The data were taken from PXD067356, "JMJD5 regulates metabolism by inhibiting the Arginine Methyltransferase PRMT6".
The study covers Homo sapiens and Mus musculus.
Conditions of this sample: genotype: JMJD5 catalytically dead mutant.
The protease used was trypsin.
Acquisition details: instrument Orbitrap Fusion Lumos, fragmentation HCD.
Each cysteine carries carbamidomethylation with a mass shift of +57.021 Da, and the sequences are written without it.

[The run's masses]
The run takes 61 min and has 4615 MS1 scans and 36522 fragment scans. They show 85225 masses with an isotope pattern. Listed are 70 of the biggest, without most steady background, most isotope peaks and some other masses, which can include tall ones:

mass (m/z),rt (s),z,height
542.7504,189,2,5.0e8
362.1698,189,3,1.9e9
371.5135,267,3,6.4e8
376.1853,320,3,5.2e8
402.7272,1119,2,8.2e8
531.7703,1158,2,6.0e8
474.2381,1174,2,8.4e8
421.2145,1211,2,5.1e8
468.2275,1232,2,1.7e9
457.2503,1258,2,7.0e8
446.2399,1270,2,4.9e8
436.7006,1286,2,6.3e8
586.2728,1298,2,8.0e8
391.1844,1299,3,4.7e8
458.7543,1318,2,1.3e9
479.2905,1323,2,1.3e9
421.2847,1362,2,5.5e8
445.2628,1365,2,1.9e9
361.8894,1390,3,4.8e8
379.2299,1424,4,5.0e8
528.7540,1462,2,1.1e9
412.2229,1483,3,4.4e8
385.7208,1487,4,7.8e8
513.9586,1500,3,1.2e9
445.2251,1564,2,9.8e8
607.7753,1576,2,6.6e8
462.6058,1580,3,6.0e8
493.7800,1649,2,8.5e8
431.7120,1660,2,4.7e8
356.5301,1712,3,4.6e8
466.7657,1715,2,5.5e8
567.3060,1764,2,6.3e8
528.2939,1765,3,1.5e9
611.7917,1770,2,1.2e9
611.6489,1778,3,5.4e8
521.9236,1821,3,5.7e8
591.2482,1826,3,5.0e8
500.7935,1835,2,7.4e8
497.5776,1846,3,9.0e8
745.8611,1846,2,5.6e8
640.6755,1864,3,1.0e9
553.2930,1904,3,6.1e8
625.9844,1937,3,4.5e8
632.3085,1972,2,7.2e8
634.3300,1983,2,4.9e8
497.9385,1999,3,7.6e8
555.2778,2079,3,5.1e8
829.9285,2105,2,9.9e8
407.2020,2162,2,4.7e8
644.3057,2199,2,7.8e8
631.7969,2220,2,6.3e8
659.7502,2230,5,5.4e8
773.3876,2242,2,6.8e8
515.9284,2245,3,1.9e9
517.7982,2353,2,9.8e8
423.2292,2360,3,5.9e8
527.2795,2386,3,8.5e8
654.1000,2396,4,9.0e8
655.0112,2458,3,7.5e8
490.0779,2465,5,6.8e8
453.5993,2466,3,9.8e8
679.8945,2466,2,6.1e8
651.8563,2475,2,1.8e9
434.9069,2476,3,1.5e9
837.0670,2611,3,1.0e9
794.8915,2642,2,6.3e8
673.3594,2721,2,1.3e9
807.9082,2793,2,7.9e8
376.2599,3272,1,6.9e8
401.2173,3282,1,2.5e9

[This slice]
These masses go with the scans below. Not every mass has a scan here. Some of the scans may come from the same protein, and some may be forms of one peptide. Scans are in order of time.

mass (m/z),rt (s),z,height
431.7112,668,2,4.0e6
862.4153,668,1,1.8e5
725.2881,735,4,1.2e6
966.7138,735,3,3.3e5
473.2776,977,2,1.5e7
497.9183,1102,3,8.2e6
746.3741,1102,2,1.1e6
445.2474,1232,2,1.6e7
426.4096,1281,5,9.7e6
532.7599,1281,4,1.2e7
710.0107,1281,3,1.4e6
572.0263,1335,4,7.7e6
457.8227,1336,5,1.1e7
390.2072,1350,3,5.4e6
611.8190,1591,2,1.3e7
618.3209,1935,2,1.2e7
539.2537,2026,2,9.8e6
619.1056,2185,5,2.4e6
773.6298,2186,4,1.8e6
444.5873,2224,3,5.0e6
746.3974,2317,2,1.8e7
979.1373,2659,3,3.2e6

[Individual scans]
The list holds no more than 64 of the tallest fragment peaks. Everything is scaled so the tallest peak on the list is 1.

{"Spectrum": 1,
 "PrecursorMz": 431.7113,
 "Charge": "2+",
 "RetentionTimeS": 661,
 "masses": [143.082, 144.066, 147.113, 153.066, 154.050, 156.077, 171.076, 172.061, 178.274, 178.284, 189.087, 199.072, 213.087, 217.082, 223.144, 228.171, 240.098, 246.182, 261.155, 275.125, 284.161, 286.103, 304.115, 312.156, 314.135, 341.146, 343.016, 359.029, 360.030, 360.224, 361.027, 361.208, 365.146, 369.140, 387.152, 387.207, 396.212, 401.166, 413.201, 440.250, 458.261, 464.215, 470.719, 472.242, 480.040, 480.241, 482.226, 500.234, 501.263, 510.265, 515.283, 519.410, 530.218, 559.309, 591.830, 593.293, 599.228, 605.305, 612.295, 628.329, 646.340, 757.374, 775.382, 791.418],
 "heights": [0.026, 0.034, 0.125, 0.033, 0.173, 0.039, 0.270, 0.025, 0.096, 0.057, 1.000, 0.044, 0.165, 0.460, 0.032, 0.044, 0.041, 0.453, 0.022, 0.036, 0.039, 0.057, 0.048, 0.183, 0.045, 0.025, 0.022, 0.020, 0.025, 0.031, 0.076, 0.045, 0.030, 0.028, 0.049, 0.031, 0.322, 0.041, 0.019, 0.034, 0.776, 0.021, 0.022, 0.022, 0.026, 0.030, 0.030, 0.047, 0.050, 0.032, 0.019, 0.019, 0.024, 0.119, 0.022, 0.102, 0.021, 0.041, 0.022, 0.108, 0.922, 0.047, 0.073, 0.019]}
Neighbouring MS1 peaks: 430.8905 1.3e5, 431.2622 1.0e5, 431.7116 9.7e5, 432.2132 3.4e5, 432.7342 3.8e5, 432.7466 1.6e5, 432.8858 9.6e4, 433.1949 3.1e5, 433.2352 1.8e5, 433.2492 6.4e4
Assigned peaks:
m/z 147.113: y1
m/z 246.182: y2
m/z 361.208: y3
m/z 458.261: y4
m/z 559.309: y5
m/z 646.340: y6
m/z 775.382: y7
m/z 217.082: b2
m/z 304.115: b3
m/z 228.171: y2-H2O
m/z 440.250: y4-H2O
m/z 628.329: y6-H2O
m/z 757.374: y7-H2O
m/z 199.072: b2-H2O
m/z 286.103: b3-H2O
m/z 387.152: b4-H2O
m/z 599.228: b6-H2O
m/z 189.087: a2
m/z 213.087: internal-PD
m/z 312.156: internal-PDV
m/z 314.135: internal-TPD
m/z 401.166: internal-STPD
m/z 413.201: internal-TPDV
Peptide matches: {"SESTPDVK": "high, 99%"}

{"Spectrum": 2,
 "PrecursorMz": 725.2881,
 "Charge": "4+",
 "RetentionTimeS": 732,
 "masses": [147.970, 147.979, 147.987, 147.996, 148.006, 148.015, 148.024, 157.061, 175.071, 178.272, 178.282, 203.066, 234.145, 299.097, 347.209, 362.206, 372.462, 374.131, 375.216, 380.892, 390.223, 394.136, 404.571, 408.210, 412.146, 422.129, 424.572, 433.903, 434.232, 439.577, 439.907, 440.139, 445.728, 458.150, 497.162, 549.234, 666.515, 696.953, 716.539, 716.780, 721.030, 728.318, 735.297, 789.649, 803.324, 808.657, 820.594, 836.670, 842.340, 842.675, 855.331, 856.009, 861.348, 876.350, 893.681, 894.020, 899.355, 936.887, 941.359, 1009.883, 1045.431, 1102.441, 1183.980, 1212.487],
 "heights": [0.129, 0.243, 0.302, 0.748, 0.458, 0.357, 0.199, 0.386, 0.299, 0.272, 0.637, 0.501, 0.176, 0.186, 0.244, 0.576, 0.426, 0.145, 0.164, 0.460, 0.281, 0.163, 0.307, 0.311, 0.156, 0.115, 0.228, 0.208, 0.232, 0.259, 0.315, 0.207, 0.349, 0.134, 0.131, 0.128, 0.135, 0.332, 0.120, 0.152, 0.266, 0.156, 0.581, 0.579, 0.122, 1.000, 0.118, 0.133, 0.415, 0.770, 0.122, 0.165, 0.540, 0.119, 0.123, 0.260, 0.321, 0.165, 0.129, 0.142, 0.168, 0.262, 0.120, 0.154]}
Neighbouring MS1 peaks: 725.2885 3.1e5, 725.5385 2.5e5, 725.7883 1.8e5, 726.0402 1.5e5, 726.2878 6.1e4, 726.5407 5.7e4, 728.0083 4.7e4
Assigned peaks:
m/z 234.145: y2
m/z 408.210: y4
m/z 941.359: y9
m/z 549.234: y10²⁺
m/z 1212.487: y11
m/z 728.318: y13²⁺
m/z 936.887: y17²⁺
m/z 696.953: y19³⁺
m/z 1102.441: y20²⁺
m/z 735.297: y20³⁺
m/z 1183.980: y21²⁺
m/z 789.649: y21³⁺
m/z 808.657: y22³⁺
m/z 842.340: y23³⁺
m/z 861.348: y24³⁺
m/z 899.355: y25³⁺
m/z 203.066: b2
m/z 374.131: b4
m/z 299.097: b3-H2O
m/z 458.150: b5-NH3
m/z 175.071: a2
m/z 721.030: parent-NH3⁴⁺
m/z 842.675: y23³⁺ 13C
Peptide matches: {"SDNGTGYDTDSSQDSRDRGNSCDSSSK": "high, 99%"}

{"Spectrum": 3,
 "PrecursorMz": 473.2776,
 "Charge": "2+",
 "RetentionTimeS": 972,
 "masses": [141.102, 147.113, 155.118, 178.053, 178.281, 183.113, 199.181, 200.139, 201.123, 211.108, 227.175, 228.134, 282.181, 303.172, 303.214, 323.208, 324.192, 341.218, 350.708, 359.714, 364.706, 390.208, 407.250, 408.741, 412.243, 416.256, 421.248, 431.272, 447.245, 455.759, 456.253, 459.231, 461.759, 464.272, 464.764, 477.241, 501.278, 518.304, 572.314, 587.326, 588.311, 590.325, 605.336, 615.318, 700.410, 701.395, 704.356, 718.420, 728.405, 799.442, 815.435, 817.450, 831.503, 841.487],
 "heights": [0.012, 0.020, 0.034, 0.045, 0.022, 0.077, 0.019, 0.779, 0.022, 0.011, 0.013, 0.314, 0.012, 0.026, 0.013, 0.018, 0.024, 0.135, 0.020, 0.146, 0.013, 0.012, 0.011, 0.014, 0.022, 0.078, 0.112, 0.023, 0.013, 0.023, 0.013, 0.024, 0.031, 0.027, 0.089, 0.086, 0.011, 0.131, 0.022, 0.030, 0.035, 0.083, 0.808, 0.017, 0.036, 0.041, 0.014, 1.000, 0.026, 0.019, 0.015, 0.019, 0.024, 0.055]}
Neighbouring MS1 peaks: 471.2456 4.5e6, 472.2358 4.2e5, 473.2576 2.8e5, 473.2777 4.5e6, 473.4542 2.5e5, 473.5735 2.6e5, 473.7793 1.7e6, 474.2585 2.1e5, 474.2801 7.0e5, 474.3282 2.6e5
Assigned peaks:
m/z 147.113: y1
m/z 303.214: y2
m/z 431.272: y3
m/z 518.304: y4
m/z 605.336: y5
m/z 303.172: y5²⁺
m/z 718.420: y6
m/z 359.714: y6²⁺
m/z 831.503: y7
m/z 416.256: y7²⁺
m/z 228.134: b2
m/z 341.218: b3
m/z 799.442: b7
m/z 501.278: y4-NH3
m/z 587.326: y5-H2O
m/z 588.311: y5-NH3
m/z 700.410: y6-H2O
m/z 701.395: y6-NH3
m/z 350.708: y6-H2O²⁺
m/z 407.250: y7-H2O²⁺
m/z 211.108: b2-NH3
m/z 323.208: b3-H2O
m/z 324.192: b3-NH3
m/z 200.139: a2
m/z 464.272: parent-H2O²⁺
m/z 464.764: parent-NH3²⁺
m/z 183.113: internal-LS-H2O
m/z 199.181: internal-LL-CO
m/z 201.123: internal-LS
m/z 227.175: internal-LL
m/z 459.231: internal-SSQR
Peptide matches: {"NLLSSQRK": "high, 99%"}

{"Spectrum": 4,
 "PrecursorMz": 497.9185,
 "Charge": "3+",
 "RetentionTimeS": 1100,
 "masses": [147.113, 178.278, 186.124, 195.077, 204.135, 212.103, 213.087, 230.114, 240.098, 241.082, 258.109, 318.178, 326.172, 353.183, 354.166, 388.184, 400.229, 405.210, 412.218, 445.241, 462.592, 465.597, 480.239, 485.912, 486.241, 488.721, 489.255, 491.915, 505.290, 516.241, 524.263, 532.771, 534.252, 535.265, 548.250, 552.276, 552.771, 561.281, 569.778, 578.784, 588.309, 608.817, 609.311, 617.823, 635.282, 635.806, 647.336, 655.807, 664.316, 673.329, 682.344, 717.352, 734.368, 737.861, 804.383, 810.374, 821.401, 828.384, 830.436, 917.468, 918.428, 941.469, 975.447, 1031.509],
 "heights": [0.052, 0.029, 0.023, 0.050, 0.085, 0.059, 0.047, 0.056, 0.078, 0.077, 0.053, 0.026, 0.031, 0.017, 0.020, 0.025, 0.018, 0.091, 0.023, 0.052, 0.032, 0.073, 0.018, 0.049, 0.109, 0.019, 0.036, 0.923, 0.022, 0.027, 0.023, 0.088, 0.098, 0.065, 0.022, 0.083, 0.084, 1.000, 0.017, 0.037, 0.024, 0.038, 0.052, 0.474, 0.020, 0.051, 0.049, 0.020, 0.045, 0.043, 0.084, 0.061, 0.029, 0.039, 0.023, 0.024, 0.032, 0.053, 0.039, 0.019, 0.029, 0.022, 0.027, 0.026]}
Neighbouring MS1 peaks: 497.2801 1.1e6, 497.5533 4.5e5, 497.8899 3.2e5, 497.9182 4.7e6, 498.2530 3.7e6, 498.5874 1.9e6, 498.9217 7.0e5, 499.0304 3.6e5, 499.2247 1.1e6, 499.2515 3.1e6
Assigned peaks:
m/z 147.113: y1
m/z 204.135: y2
m/z 318.178: y3
m/z 405.210: y4
m/z 534.252: y5
m/z 647.336: y6
m/z 734.368: y7
m/z 821.401: y8
m/z 489.255: y9²⁺
m/z 532.771: y10²⁺
m/z 561.281: y11²⁺
m/z 617.823: y12²⁺
m/z 412.218: y12³⁺
m/z 682.344: y13²⁺
m/z 258.109: b2
m/z 186.124: y2-H2O
m/z 388.184: y4-NH3
m/z 516.241: y5-H2O
m/z 524.263: y10-NH3²⁺
m/z 552.276: y11-H2O²⁺
m/z 552.771: y11-NH3²⁺
m/z 608.817: y12-H2O²⁺
m/z 609.311: y12-NH3²⁺
m/z 240.098: b2-H2O
m/z 241.082: b2-NH3
m/z 353.183: b3-H2O
m/z 354.166: b3-NH3
m/z 828.384: b8-NH3
m/z 941.469: b9-NH3
m/z 535.265: b10-H2O²⁺
m/z 578.784: b11-H2O²⁺
m/z 635.806: b12-H2O²⁺
m/z 664.316: b13-H2O²⁺
m/z 230.114: a2
m/z 491.915: parent-H2O³⁺
Peptide matches: {"QEIGSRSSLESNGK": "high, 99%"}

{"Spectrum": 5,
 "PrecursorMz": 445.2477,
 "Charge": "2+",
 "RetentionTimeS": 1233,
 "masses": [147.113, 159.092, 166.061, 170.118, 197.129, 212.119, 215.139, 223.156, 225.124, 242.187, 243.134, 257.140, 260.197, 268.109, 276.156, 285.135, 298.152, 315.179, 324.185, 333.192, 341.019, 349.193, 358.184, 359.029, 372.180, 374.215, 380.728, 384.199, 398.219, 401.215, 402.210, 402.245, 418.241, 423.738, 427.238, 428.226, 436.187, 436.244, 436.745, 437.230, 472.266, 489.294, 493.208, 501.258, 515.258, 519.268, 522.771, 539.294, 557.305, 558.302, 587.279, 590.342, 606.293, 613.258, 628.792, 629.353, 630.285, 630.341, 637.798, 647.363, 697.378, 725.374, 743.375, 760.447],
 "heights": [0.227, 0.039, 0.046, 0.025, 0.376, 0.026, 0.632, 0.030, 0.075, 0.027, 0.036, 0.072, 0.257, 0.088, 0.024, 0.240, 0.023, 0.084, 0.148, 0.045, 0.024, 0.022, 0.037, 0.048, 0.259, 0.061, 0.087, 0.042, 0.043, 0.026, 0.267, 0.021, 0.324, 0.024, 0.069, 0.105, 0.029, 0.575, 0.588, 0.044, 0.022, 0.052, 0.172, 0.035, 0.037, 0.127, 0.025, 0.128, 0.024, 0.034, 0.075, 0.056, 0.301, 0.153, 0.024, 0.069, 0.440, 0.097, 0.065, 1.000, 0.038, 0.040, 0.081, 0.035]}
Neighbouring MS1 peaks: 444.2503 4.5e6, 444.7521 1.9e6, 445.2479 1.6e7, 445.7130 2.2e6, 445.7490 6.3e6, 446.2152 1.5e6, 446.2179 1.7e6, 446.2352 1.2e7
Assigned peaks:
m/z 147.113: y1
m/z 333.192: y2
m/z 489.294: y3
m/z 590.342: y4
m/z 647.363: y5
m/z 324.185: y5²⁺
m/z 760.447: y6
m/z 380.728: y6²⁺
m/z 243.134: b2
m/z 557.305: b5
m/z 472.266: y3-NH3
m/z 629.353: y5-H2O
m/z 630.341: y5-NH3
m/z 315.179: y5-H2O²⁺
m/z 225.124: b2-H2O
m/z 539.294: b5-H2O
m/z 725.374: b6-H2O
m/z 215.139: a2
m/z 436.244: parent-H2O²⁺
m/z 501.258: internal-GTRW
m/z 159.092: W immonium
m/z 436.745: parent-H2O²⁺ 13C
Peptide matches: {"EIGTRWK": "high, 99%"}
Likely co-fragmented peptide: FHIGCEK/2 at m/z 445.71, with y2 276.156, b2 285.135, b3 398.219, y3 436.187, y4 493.208, y5 606.293

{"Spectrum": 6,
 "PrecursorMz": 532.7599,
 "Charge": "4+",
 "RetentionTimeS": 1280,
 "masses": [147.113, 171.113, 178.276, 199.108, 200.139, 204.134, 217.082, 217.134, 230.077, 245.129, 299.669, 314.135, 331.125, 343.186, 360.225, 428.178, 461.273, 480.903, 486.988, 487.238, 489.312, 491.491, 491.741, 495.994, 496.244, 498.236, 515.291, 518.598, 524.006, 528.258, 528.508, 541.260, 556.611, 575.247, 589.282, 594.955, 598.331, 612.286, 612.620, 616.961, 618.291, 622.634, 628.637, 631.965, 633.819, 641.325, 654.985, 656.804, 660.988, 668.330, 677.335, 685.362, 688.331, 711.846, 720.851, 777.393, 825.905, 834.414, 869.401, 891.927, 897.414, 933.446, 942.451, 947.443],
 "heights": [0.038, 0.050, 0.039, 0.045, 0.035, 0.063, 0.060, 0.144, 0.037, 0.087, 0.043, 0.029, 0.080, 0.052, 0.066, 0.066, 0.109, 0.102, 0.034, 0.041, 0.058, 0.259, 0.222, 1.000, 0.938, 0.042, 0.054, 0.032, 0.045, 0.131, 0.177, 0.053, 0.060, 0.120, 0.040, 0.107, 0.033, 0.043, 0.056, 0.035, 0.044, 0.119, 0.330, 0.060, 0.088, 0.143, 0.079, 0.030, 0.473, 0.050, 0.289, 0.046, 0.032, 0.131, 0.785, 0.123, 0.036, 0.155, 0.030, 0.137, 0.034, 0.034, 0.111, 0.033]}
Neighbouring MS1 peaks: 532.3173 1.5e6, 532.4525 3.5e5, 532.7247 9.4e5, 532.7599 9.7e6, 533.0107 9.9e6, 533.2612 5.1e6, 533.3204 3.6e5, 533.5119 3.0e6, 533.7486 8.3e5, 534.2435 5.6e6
Assigned peaks:
m/z 147.113: y1
m/z 204.134: y2
m/z 360.225: y4
m/z 461.273: y5
m/z 598.331: y6
m/z 299.669: y6²⁺
m/z 685.362: y7
m/z 343.186: y7²⁺
m/z 633.819: y12²⁺
m/z 677.335: y13²⁺
m/z 720.851: y14²⁺
m/z 480.903: y14³⁺
m/z 777.393: y15²⁺
m/z 518.598: y15³⁺
m/z 834.414: y16²⁺
m/z 556.611: y16³⁺
m/z 891.927: y17²⁺
m/z 594.955: y17³⁺
m/z 942.451: y18²⁺
m/z 628.637: y18³⁺
m/z 660.988: y19³⁺
m/z 495.994: y19⁴⁺
m/z 245.129: b2
m/z 575.247: b5
m/z 688.331: b6
m/z 711.846: y14-H2O²⁺
m/z 825.905: y16-NH3²⁺
m/z 933.446: y18-H2O²⁺
m/z 217.134: a2
m/z 528.258: parent-H2O⁴⁺
m/z 528.508: parent-NH3⁴⁺
m/z 171.113: internal-PT-CO
m/z 199.108: internal-PT
m/z 217.082: internal-TD
m/z 230.077: internal-DN
m/z 314.135: internal-PTD
m/z 331.125: internal-TDN
m/z 428.178: internal-PTDN
m/z 541.260: internal-PTDNI
m/z 496.244: y19⁴⁺ 13C
Peptide matches: {"FPTDNISSSNRSHSHTGVGK": "high, 99%"}

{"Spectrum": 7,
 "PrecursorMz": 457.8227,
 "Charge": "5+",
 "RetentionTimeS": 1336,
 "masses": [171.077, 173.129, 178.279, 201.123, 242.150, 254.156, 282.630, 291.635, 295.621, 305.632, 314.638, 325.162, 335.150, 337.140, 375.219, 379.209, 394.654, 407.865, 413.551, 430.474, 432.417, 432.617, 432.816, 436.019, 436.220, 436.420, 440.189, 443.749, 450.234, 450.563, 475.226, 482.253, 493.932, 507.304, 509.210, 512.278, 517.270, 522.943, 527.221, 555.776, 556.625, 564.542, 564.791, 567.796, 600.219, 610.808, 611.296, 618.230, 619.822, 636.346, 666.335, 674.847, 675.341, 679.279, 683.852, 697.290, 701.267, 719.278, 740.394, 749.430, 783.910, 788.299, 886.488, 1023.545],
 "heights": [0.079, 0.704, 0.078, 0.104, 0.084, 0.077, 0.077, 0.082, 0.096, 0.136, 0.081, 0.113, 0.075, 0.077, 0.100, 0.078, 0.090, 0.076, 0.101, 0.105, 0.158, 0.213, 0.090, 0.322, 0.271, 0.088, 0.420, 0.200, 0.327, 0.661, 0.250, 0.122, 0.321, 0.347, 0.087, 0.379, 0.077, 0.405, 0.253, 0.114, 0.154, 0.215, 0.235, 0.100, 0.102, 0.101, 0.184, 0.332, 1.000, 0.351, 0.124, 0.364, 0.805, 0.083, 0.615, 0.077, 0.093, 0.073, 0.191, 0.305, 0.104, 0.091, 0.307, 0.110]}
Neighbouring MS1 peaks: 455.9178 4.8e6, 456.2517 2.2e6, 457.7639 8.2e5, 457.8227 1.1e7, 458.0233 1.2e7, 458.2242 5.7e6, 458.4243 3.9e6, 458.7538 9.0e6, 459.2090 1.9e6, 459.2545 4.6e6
Assigned peaks:
m/z 507.304: y4
m/z 254.156: y4²⁺
m/z 636.346: y5
m/z 749.430: y6
m/z 375.219: y6²⁺
m/z 886.488: y7
m/z 443.749: y7²⁺
m/z 1023.545: y8
m/z 512.278: y8²⁺
m/z 619.822: y10²⁺
m/z 413.551: y10³⁺
m/z 683.852: y11²⁺
m/z 740.394: y12²⁺
m/z 493.932: y12³⁺
m/z 783.910: y13²⁺
m/z 522.943: y13³⁺
m/z 556.625: y14³⁺
m/z 618.230: b5
m/z 719.278: b6
m/z 567.796: y9-NH3²⁺
m/z 674.847: y11-H2O²⁺
m/z 675.341: y11-NH3²⁺
m/z 325.162: b3-H2O
m/z 440.189: b4-H2O
m/z 600.219: b5-H2O
m/z 701.267: b6-H2O
m/z 788.299: b7-H2O
m/z 394.654: b7-H2O²⁺
m/z 173.129: internal-SL-CO
m/z 201.123: internal-SL
m/z 242.150: internal-LQ
Peptide matches: {"ERGDCTSLQSQHHLEGFRK": "high, 99%"}

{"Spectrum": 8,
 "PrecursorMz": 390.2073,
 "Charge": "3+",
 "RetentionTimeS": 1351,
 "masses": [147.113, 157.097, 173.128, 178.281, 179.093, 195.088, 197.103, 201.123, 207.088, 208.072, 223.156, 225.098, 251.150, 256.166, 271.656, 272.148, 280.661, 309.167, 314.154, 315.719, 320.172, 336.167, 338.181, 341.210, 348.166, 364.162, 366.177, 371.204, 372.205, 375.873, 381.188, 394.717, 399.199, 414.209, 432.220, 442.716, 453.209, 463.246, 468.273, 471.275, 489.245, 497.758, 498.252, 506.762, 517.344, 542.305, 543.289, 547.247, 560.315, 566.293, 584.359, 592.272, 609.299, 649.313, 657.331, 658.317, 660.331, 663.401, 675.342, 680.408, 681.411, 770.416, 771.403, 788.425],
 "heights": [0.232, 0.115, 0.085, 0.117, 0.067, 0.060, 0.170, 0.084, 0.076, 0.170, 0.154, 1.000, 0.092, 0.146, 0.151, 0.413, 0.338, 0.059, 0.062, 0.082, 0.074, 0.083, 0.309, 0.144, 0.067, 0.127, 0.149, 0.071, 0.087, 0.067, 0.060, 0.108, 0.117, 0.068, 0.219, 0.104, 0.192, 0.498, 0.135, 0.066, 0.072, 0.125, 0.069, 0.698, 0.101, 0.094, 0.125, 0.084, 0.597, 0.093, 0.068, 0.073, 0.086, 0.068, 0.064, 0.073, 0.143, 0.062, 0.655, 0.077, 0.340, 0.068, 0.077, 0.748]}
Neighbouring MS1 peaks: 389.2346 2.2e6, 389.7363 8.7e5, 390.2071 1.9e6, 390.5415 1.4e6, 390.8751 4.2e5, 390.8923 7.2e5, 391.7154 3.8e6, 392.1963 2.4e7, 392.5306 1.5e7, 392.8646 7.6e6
Assigned peaks:
m/z 147.113: y1
m/z 560.315: y4
m/z 280.661: y4²⁺
m/z 675.342: y5
m/z 788.425: y6
m/z 394.717: y6²⁺
m/z 463.246: y7²⁺
m/z 309.167: y7³⁺
m/z 506.762: y8²⁺
m/z 157.097: b1
m/z 381.188: b3
m/z 609.299: b5
m/z 542.305: y4-H2O
m/z 543.289: y4-NH3
m/z 271.656: y4-H2O²⁺
m/z 272.148: y4-NH3²⁺
m/z 657.331: y5-H2O
m/z 658.317: y5-NH3
m/z 770.416: y6-H2O
m/z 771.403: y6-NH3
m/z 497.758: y8-H2O²⁺
m/z 498.252: y8-NH3²⁺
m/z 197.103: internal-SH-CO
m/z 207.088: internal-SH-H2O
m/z 223.156: internal-HI-CO
m/z 225.098: internal-SH
m/z 251.150: internal-HI
m/z 320.172: internal-SHI-H2O
m/z 338.181: internal-SHI
m/z 366.177: internal-HID
m/z 414.209: internal-QRE
m/z 453.209: internal-SHID
Peptide matches: {"[+43.0058]-LSHIDQREK": "fairly high, 85%"}

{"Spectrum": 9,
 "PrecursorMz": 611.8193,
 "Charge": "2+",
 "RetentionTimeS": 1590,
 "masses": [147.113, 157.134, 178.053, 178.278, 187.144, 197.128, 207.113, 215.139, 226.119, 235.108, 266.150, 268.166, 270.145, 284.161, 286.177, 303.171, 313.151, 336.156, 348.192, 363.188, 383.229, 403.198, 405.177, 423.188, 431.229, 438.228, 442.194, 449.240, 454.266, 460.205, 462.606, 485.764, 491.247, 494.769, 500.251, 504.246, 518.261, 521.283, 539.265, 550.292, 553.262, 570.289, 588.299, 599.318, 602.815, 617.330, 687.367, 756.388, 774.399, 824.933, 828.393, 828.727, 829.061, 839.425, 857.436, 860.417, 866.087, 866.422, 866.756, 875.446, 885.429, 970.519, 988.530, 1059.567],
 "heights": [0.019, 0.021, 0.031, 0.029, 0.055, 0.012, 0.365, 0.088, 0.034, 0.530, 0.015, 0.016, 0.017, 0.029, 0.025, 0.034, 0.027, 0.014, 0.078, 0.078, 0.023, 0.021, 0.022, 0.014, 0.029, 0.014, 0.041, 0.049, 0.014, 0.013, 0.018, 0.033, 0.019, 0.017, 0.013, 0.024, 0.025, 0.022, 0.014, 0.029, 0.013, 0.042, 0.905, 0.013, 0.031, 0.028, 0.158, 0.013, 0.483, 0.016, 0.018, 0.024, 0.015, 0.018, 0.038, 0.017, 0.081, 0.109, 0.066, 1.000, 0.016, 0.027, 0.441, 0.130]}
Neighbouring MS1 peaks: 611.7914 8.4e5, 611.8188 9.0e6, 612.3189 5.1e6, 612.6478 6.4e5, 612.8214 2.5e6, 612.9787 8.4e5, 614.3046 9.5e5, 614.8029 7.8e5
Assigned peaks:
m/z 147.113: y1
m/z 363.188: y3
m/z 491.247: y4
m/z 588.299: y5
m/z 687.367: y6
m/z 774.399: y7
m/z 875.446: y8
m/z 438.228: y8²⁺
m/z 988.530: y9
m/z 494.769: y9²⁺
m/z 1059.567: y10
m/z 235.108: b2
m/z 348.192: b3
m/z 449.240: b4
m/z 570.289: y5-H2O
m/z 756.388: y7-H2O
m/z 857.436: y8-H2O
m/z 970.519: y9-H2O
m/z 485.764: y9-H2O²⁺
m/z 521.283: y10-H2O²⁺
m/z 431.229: b4-H2O
m/z 518.261: b5-H2O
m/z 617.330: b6-H2O
m/z 207.113: a2
m/z 602.815: parent-H2O²⁺
m/z 187.144: internal-IT-CO
m/z 197.128: internal-VP
m/z 215.139: internal-IT
m/z 226.119: internal-PQ
m/z 266.150: internal-SVP-H2O
m/z 268.166: internal-AIT-H2O
m/z 284.161: internal-SVP
m/z 286.177: internal-AIT
m/z 313.151: internal-PQS
m/z 442.194: internal-PQSE
Peptide matches: {"YAITSVPQSEK": "high, 99%"}

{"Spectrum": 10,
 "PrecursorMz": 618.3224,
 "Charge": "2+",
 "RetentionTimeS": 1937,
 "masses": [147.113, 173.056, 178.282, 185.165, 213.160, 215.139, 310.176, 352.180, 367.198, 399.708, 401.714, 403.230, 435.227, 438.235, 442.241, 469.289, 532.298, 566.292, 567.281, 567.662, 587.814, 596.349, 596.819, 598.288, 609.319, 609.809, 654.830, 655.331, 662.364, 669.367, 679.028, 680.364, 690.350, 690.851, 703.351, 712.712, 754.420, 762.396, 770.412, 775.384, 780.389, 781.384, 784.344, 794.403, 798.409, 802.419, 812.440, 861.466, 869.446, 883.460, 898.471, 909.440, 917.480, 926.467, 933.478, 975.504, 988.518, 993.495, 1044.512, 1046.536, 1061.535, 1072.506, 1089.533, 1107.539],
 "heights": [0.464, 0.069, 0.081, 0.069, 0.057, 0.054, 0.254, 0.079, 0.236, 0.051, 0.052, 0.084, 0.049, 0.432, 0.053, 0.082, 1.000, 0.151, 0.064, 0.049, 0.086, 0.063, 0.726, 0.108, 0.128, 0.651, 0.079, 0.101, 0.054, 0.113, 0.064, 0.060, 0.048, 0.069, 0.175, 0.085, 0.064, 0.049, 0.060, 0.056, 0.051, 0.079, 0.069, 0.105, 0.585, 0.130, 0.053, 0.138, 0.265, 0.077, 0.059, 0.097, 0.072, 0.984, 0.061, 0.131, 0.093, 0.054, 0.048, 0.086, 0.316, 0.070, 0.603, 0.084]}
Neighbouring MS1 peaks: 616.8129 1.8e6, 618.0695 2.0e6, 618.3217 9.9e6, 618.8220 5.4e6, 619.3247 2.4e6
Assigned peaks:
m/z 147.113: y1
m/z 310.176: y2
m/z 367.198: y3
m/z 438.235: y4
m/z 567.281: y5
m/z 680.364: y6
m/z 794.403: y7
m/z 532.298: y9²⁺
m/z 173.056: b1
m/z 442.241: b3
m/z 669.367: b5
m/z 798.409: b6
m/z 399.708: b6²⁺
m/z 869.446: b7
m/z 435.227: b7²⁺
m/z 926.467: b8
m/z 1089.533: b9
m/z 933.478: y8-NH3
m/z 781.384: b6-NH3
m/z 909.440: b8-NH3
m/z 1072.506: b9-NH3
m/z 770.412: a6
m/z 898.471: a8
m/z 1061.535: a9
m/z 609.319: parent-H2O²⁺
m/z 609.809: parent-NH3²⁺
Peptide matches: {"[+43.0058]-ELRNLEAGYK": "fairly high, 85%"}

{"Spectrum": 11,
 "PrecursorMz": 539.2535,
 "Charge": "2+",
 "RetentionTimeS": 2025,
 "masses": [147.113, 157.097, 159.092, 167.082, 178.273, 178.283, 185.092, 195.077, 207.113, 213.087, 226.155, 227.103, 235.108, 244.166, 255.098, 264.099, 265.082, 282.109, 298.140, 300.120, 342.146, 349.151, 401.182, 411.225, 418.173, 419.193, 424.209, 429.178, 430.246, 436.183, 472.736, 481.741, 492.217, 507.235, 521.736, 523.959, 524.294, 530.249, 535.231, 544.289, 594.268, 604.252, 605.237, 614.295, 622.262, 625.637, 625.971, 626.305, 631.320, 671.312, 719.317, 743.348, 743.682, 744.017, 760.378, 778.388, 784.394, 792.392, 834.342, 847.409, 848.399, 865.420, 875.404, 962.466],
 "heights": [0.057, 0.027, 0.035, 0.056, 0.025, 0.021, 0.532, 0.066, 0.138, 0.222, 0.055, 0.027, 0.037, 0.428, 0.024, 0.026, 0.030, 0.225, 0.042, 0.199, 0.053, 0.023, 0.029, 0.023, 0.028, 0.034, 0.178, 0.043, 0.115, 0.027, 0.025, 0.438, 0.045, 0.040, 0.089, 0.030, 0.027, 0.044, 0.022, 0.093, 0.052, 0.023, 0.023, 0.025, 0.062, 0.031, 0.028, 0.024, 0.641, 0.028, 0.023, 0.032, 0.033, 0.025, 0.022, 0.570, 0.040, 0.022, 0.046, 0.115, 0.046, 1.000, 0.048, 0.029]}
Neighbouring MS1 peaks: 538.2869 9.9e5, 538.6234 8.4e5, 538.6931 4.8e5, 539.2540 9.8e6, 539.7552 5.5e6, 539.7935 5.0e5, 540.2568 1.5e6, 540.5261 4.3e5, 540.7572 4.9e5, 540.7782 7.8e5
Assigned peaks:
m/z 147.113: y1
m/z 244.166: y2
m/z 430.246: y3
m/z 544.289: y4
m/z 631.320: y5
m/z 778.388: y6
m/z 865.420: y7
m/z 962.466: y8
m/z 481.741: y8²⁺
m/z 213.087: b2
m/z 300.120: b3
m/z 834.342: b7
m/z 226.155: y2-H2O
m/z 614.295: y5-NH3
m/z 760.378: y6-H2O
m/z 847.409: y7-H2O
m/z 848.399: y7-NH3
m/z 424.209: y7-H2O²⁺
m/z 472.736: y8-H2O²⁺
m/z 195.077: b2-H2O
m/z 282.109: b3-H2O
m/z 429.178: b4-H2O
m/z 185.092: a2
m/z 530.249: parent-H2O²⁺
m/z 207.113: internal-SF-CO
m/z 235.108: internal-SF
m/z 349.151: internal-FSN
m/z 419.193: internal-PSFS
m/z 436.183: internal-SFSN
m/z 535.231: internal-FSNW
m/z 719.317: internal-PSFSNW
m/z 159.092: W immonium
Peptide matches: {"DPSFSNWPK": "high, 99%"}

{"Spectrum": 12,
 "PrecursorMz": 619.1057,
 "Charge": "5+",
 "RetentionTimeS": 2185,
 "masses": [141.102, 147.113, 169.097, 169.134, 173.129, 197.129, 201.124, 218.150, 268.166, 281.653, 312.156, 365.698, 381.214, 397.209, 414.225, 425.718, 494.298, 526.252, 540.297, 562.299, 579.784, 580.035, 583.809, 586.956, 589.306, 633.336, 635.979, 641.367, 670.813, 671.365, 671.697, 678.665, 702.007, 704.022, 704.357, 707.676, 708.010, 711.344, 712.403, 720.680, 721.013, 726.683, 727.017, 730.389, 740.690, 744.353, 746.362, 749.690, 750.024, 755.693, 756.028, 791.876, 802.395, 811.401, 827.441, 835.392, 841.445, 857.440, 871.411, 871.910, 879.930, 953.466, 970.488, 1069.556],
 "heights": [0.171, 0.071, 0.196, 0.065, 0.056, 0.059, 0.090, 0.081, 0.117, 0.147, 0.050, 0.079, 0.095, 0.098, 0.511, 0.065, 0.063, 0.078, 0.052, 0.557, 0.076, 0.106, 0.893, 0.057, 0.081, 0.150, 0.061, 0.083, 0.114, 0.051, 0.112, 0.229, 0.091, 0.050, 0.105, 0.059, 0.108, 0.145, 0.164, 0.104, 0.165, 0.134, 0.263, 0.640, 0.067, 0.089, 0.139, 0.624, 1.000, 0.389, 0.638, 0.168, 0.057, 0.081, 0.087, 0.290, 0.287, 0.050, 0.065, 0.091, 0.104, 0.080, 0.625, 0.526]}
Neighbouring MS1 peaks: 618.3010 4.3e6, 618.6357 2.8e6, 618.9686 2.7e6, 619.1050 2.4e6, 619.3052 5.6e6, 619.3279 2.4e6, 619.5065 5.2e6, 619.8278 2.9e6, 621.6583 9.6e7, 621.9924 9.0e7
Assigned peaks:
m/z 147.113: y1
m/z 562.299: y5
m/z 281.653: y5²⁺
m/z 633.336: y6
m/z 730.389: y7
m/z 365.698: y7²⁺
m/z 827.441: y8
m/z 414.225: y8²⁺
m/z 425.718: b7²⁺
m/z 589.306: b10²⁺
m/z 711.344: b12²⁺
m/z 811.401: b14²⁺
m/z 879.930: b15²⁺
m/z 586.956: b15³⁺
m/z 953.466: b16²⁺
m/z 635.979: b16³⁺
m/z 678.665: b17³⁺
m/z 707.676: b18³⁺
m/z 726.683: b19³⁺
m/z 755.693: b20³⁺
m/z 802.395: b14-H2O²⁺
m/z 871.411: b15-NH3²⁺
m/z 201.124: a2
m/z 708.010: b18³⁺ 13C
m/z 727.017: b19³⁺ 13C
m/z 756.028: b20³⁺ 13C
m/z 871.910: b15-NH3²⁺ 13C
Peptide matches: {"DLGRHRDLVDEDLSHFQSGSPPAPNGFK": "high, 99%"}
Likely co-fragmented peptide: APVEEAFLYAK/2 at m/z 619.33, with b2 169.097, y2 218.150, b3 268.166, y3 381.214, b4 397.209, y4 494.298, b5 526.252, y5 641.367, y6 712.403, b7 744.353, y7 841.445, b8 857.440, y8 970.488, y9 1069.556

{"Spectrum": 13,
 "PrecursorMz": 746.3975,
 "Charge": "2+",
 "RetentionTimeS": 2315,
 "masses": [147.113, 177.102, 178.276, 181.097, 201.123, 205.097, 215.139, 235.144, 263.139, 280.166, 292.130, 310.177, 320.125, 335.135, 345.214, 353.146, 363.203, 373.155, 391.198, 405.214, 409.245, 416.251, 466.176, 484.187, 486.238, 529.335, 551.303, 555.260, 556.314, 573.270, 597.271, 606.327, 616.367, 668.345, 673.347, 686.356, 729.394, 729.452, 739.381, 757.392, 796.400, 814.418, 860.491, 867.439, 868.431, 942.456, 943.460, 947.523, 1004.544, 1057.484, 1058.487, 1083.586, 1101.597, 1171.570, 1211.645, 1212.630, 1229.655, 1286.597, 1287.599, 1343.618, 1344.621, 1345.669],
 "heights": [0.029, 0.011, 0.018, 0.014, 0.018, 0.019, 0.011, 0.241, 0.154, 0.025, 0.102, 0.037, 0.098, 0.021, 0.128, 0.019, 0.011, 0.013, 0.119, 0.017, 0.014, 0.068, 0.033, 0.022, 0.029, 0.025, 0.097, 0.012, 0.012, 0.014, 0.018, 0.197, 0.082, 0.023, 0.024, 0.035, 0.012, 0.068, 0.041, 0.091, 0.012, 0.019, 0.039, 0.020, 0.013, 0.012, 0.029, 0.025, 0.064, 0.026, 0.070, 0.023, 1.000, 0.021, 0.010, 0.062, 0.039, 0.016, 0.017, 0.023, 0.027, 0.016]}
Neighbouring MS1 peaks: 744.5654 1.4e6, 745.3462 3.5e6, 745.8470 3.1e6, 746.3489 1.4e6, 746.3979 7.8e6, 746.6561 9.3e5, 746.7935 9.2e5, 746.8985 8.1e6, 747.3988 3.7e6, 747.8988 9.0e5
Assigned peaks:
m/z 147.113: y1
m/z 345.214: y3
m/z 416.251: y4
m/z 529.335: y5
m/z 616.367: y6
m/z 729.452: y7
m/z 860.491: y8
m/z 947.523: y9
m/z 1004.544: y10
m/z 1101.597: y11
m/z 551.303: y11²⁺
m/z 1229.655: y12
m/z 263.139: b2
m/z 391.198: b3
m/z 1083.586: y11-H2O
m/z 1211.645: y12-H2O
m/z 1212.630: y12-NH3
m/z 606.327: y12-H2O²⁺
m/z 235.144: a2
m/z 363.203: a3
m/z 201.123: internal-LS
m/z 292.130: internal-YQ
m/z 373.155: internal-PGSM
m/z 486.238: internal-PGSML
m/z 573.270: internal-PGSMLS
Peptide matches: {"VYQPGSMLSLAPTK": "high, 99%"}
Likely co-fragmented peptide: FGDLDEQEFVYK/2 at m/z 745.35, with b2 205.097, y2 310.177, b3 320.125, y3 409.245, y4 556.314, y7 942.456, y8 1057.484

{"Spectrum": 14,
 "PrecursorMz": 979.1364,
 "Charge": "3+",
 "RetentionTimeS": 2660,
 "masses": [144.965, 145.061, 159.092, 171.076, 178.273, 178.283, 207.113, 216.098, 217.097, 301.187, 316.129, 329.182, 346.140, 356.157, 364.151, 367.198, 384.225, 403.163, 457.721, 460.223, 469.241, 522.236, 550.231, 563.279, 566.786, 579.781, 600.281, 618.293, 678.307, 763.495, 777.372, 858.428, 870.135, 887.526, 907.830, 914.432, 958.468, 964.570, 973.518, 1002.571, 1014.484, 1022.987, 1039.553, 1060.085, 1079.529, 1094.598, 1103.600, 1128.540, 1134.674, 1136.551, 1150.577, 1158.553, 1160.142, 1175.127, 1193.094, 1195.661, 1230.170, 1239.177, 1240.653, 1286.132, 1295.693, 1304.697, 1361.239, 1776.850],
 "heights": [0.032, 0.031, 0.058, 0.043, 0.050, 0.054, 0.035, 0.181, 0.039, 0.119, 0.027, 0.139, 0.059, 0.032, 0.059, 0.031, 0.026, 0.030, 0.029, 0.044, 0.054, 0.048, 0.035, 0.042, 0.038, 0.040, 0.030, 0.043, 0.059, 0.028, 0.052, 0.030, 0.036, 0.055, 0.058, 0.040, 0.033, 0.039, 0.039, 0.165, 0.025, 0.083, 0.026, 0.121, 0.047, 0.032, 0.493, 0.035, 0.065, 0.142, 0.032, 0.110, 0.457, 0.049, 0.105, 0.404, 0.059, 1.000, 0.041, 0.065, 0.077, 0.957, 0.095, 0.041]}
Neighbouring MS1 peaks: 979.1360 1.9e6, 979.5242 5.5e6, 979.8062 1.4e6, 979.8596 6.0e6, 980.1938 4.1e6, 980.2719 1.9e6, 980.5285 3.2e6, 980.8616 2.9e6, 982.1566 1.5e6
Assigned peaks:
m/z 563.279: y6
m/z 678.307: y7
m/z 914.432: y9
m/z 457.721: y9²⁺
m/z 1158.553: y11
m/z 579.781: y11²⁺
m/z 958.468: y18²⁺
m/z 1022.987: y19²⁺
m/z 1136.551: y21²⁺
m/z 1193.094: y22²⁺
m/z 1286.132: y23²⁺
m/z 364.151: b3
m/z 550.231: b4
m/z 1776.850: b15
m/z 1079.529: b18²⁺
m/z 1014.484: y19-NH3²⁺
m/z 217.097: b2-H2O
m/z 346.140: b3-H2O
m/z 207.113: a2
m/z 522.236: a4
m/z 159.092: W immonium
Peptide matches: {"FSEWLNIENSERTGLPFHVDNSASGK via the M+1 peak": "fairly high, 90%"}

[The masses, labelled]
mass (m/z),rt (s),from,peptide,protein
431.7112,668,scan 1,SESTPDVK,USP53
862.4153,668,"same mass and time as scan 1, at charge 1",SESTPDVK,USP53
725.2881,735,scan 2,SDNGTGYDTDSSQDSRDRGNSCDSSSK,USP53
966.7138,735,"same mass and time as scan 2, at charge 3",SDNGTGYDTDSSQDSRDRGNSCDSSSK,USP53
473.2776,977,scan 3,NLLSSQRK,USP53
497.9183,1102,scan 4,QEIGSRSSLESNGK,USP53
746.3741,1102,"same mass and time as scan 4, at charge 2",QEIGSRSSLESNGK,USP53
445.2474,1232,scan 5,EIGTRWK,USP53
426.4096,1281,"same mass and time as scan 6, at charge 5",FPTDNISSSNRSHSHTGVGK,USP53
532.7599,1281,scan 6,FPTDNISSSNRSHSHTGVGK,USP53
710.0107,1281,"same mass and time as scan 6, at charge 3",FPTDNISSSNRSHSHTGVGK,USP53
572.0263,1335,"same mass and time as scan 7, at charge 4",ERGDCTSLQSQHHLEGFRK,USP53
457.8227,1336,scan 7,ERGDCTSLQSQHHLEGFRK,USP53
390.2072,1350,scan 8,[+43.0058]-LSHIDQREK,USP53
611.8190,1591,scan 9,YAITSVPQSEK,USP53
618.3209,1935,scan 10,[+43.0058]-ELRNLEAGYK,USP53
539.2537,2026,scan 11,DPSFSNWPK,USP53
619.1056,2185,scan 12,DLGRHRDLVDEDLSHFQSGSPPAPNGFK,USP53
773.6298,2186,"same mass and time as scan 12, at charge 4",DLGRHRDLVDEDLSHFQSGSPPAPNGFK,USP53
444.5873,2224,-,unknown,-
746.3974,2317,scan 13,VYQPGSMLSLAPTK,USP53
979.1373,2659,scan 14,FSEWLNIENSERTGLPFHVDNSASGK via the M+1 peak,USP53

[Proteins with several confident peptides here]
- Scans 1, 2, 3, 4, 5, 6, 7, 8, 9, 10, 11, 12, 13 and 14: 14 peptides of Ubiquitin carboxyl-terminal hydrolase 53 (USP53, Q70EK8). These scans cover residues 17-30, 324-330, 408-427, 432-440, 457-464, 473-500, 552-578, 622-630, 648-661, 736-764, 827-852 and 929-947 of its 1073 residues.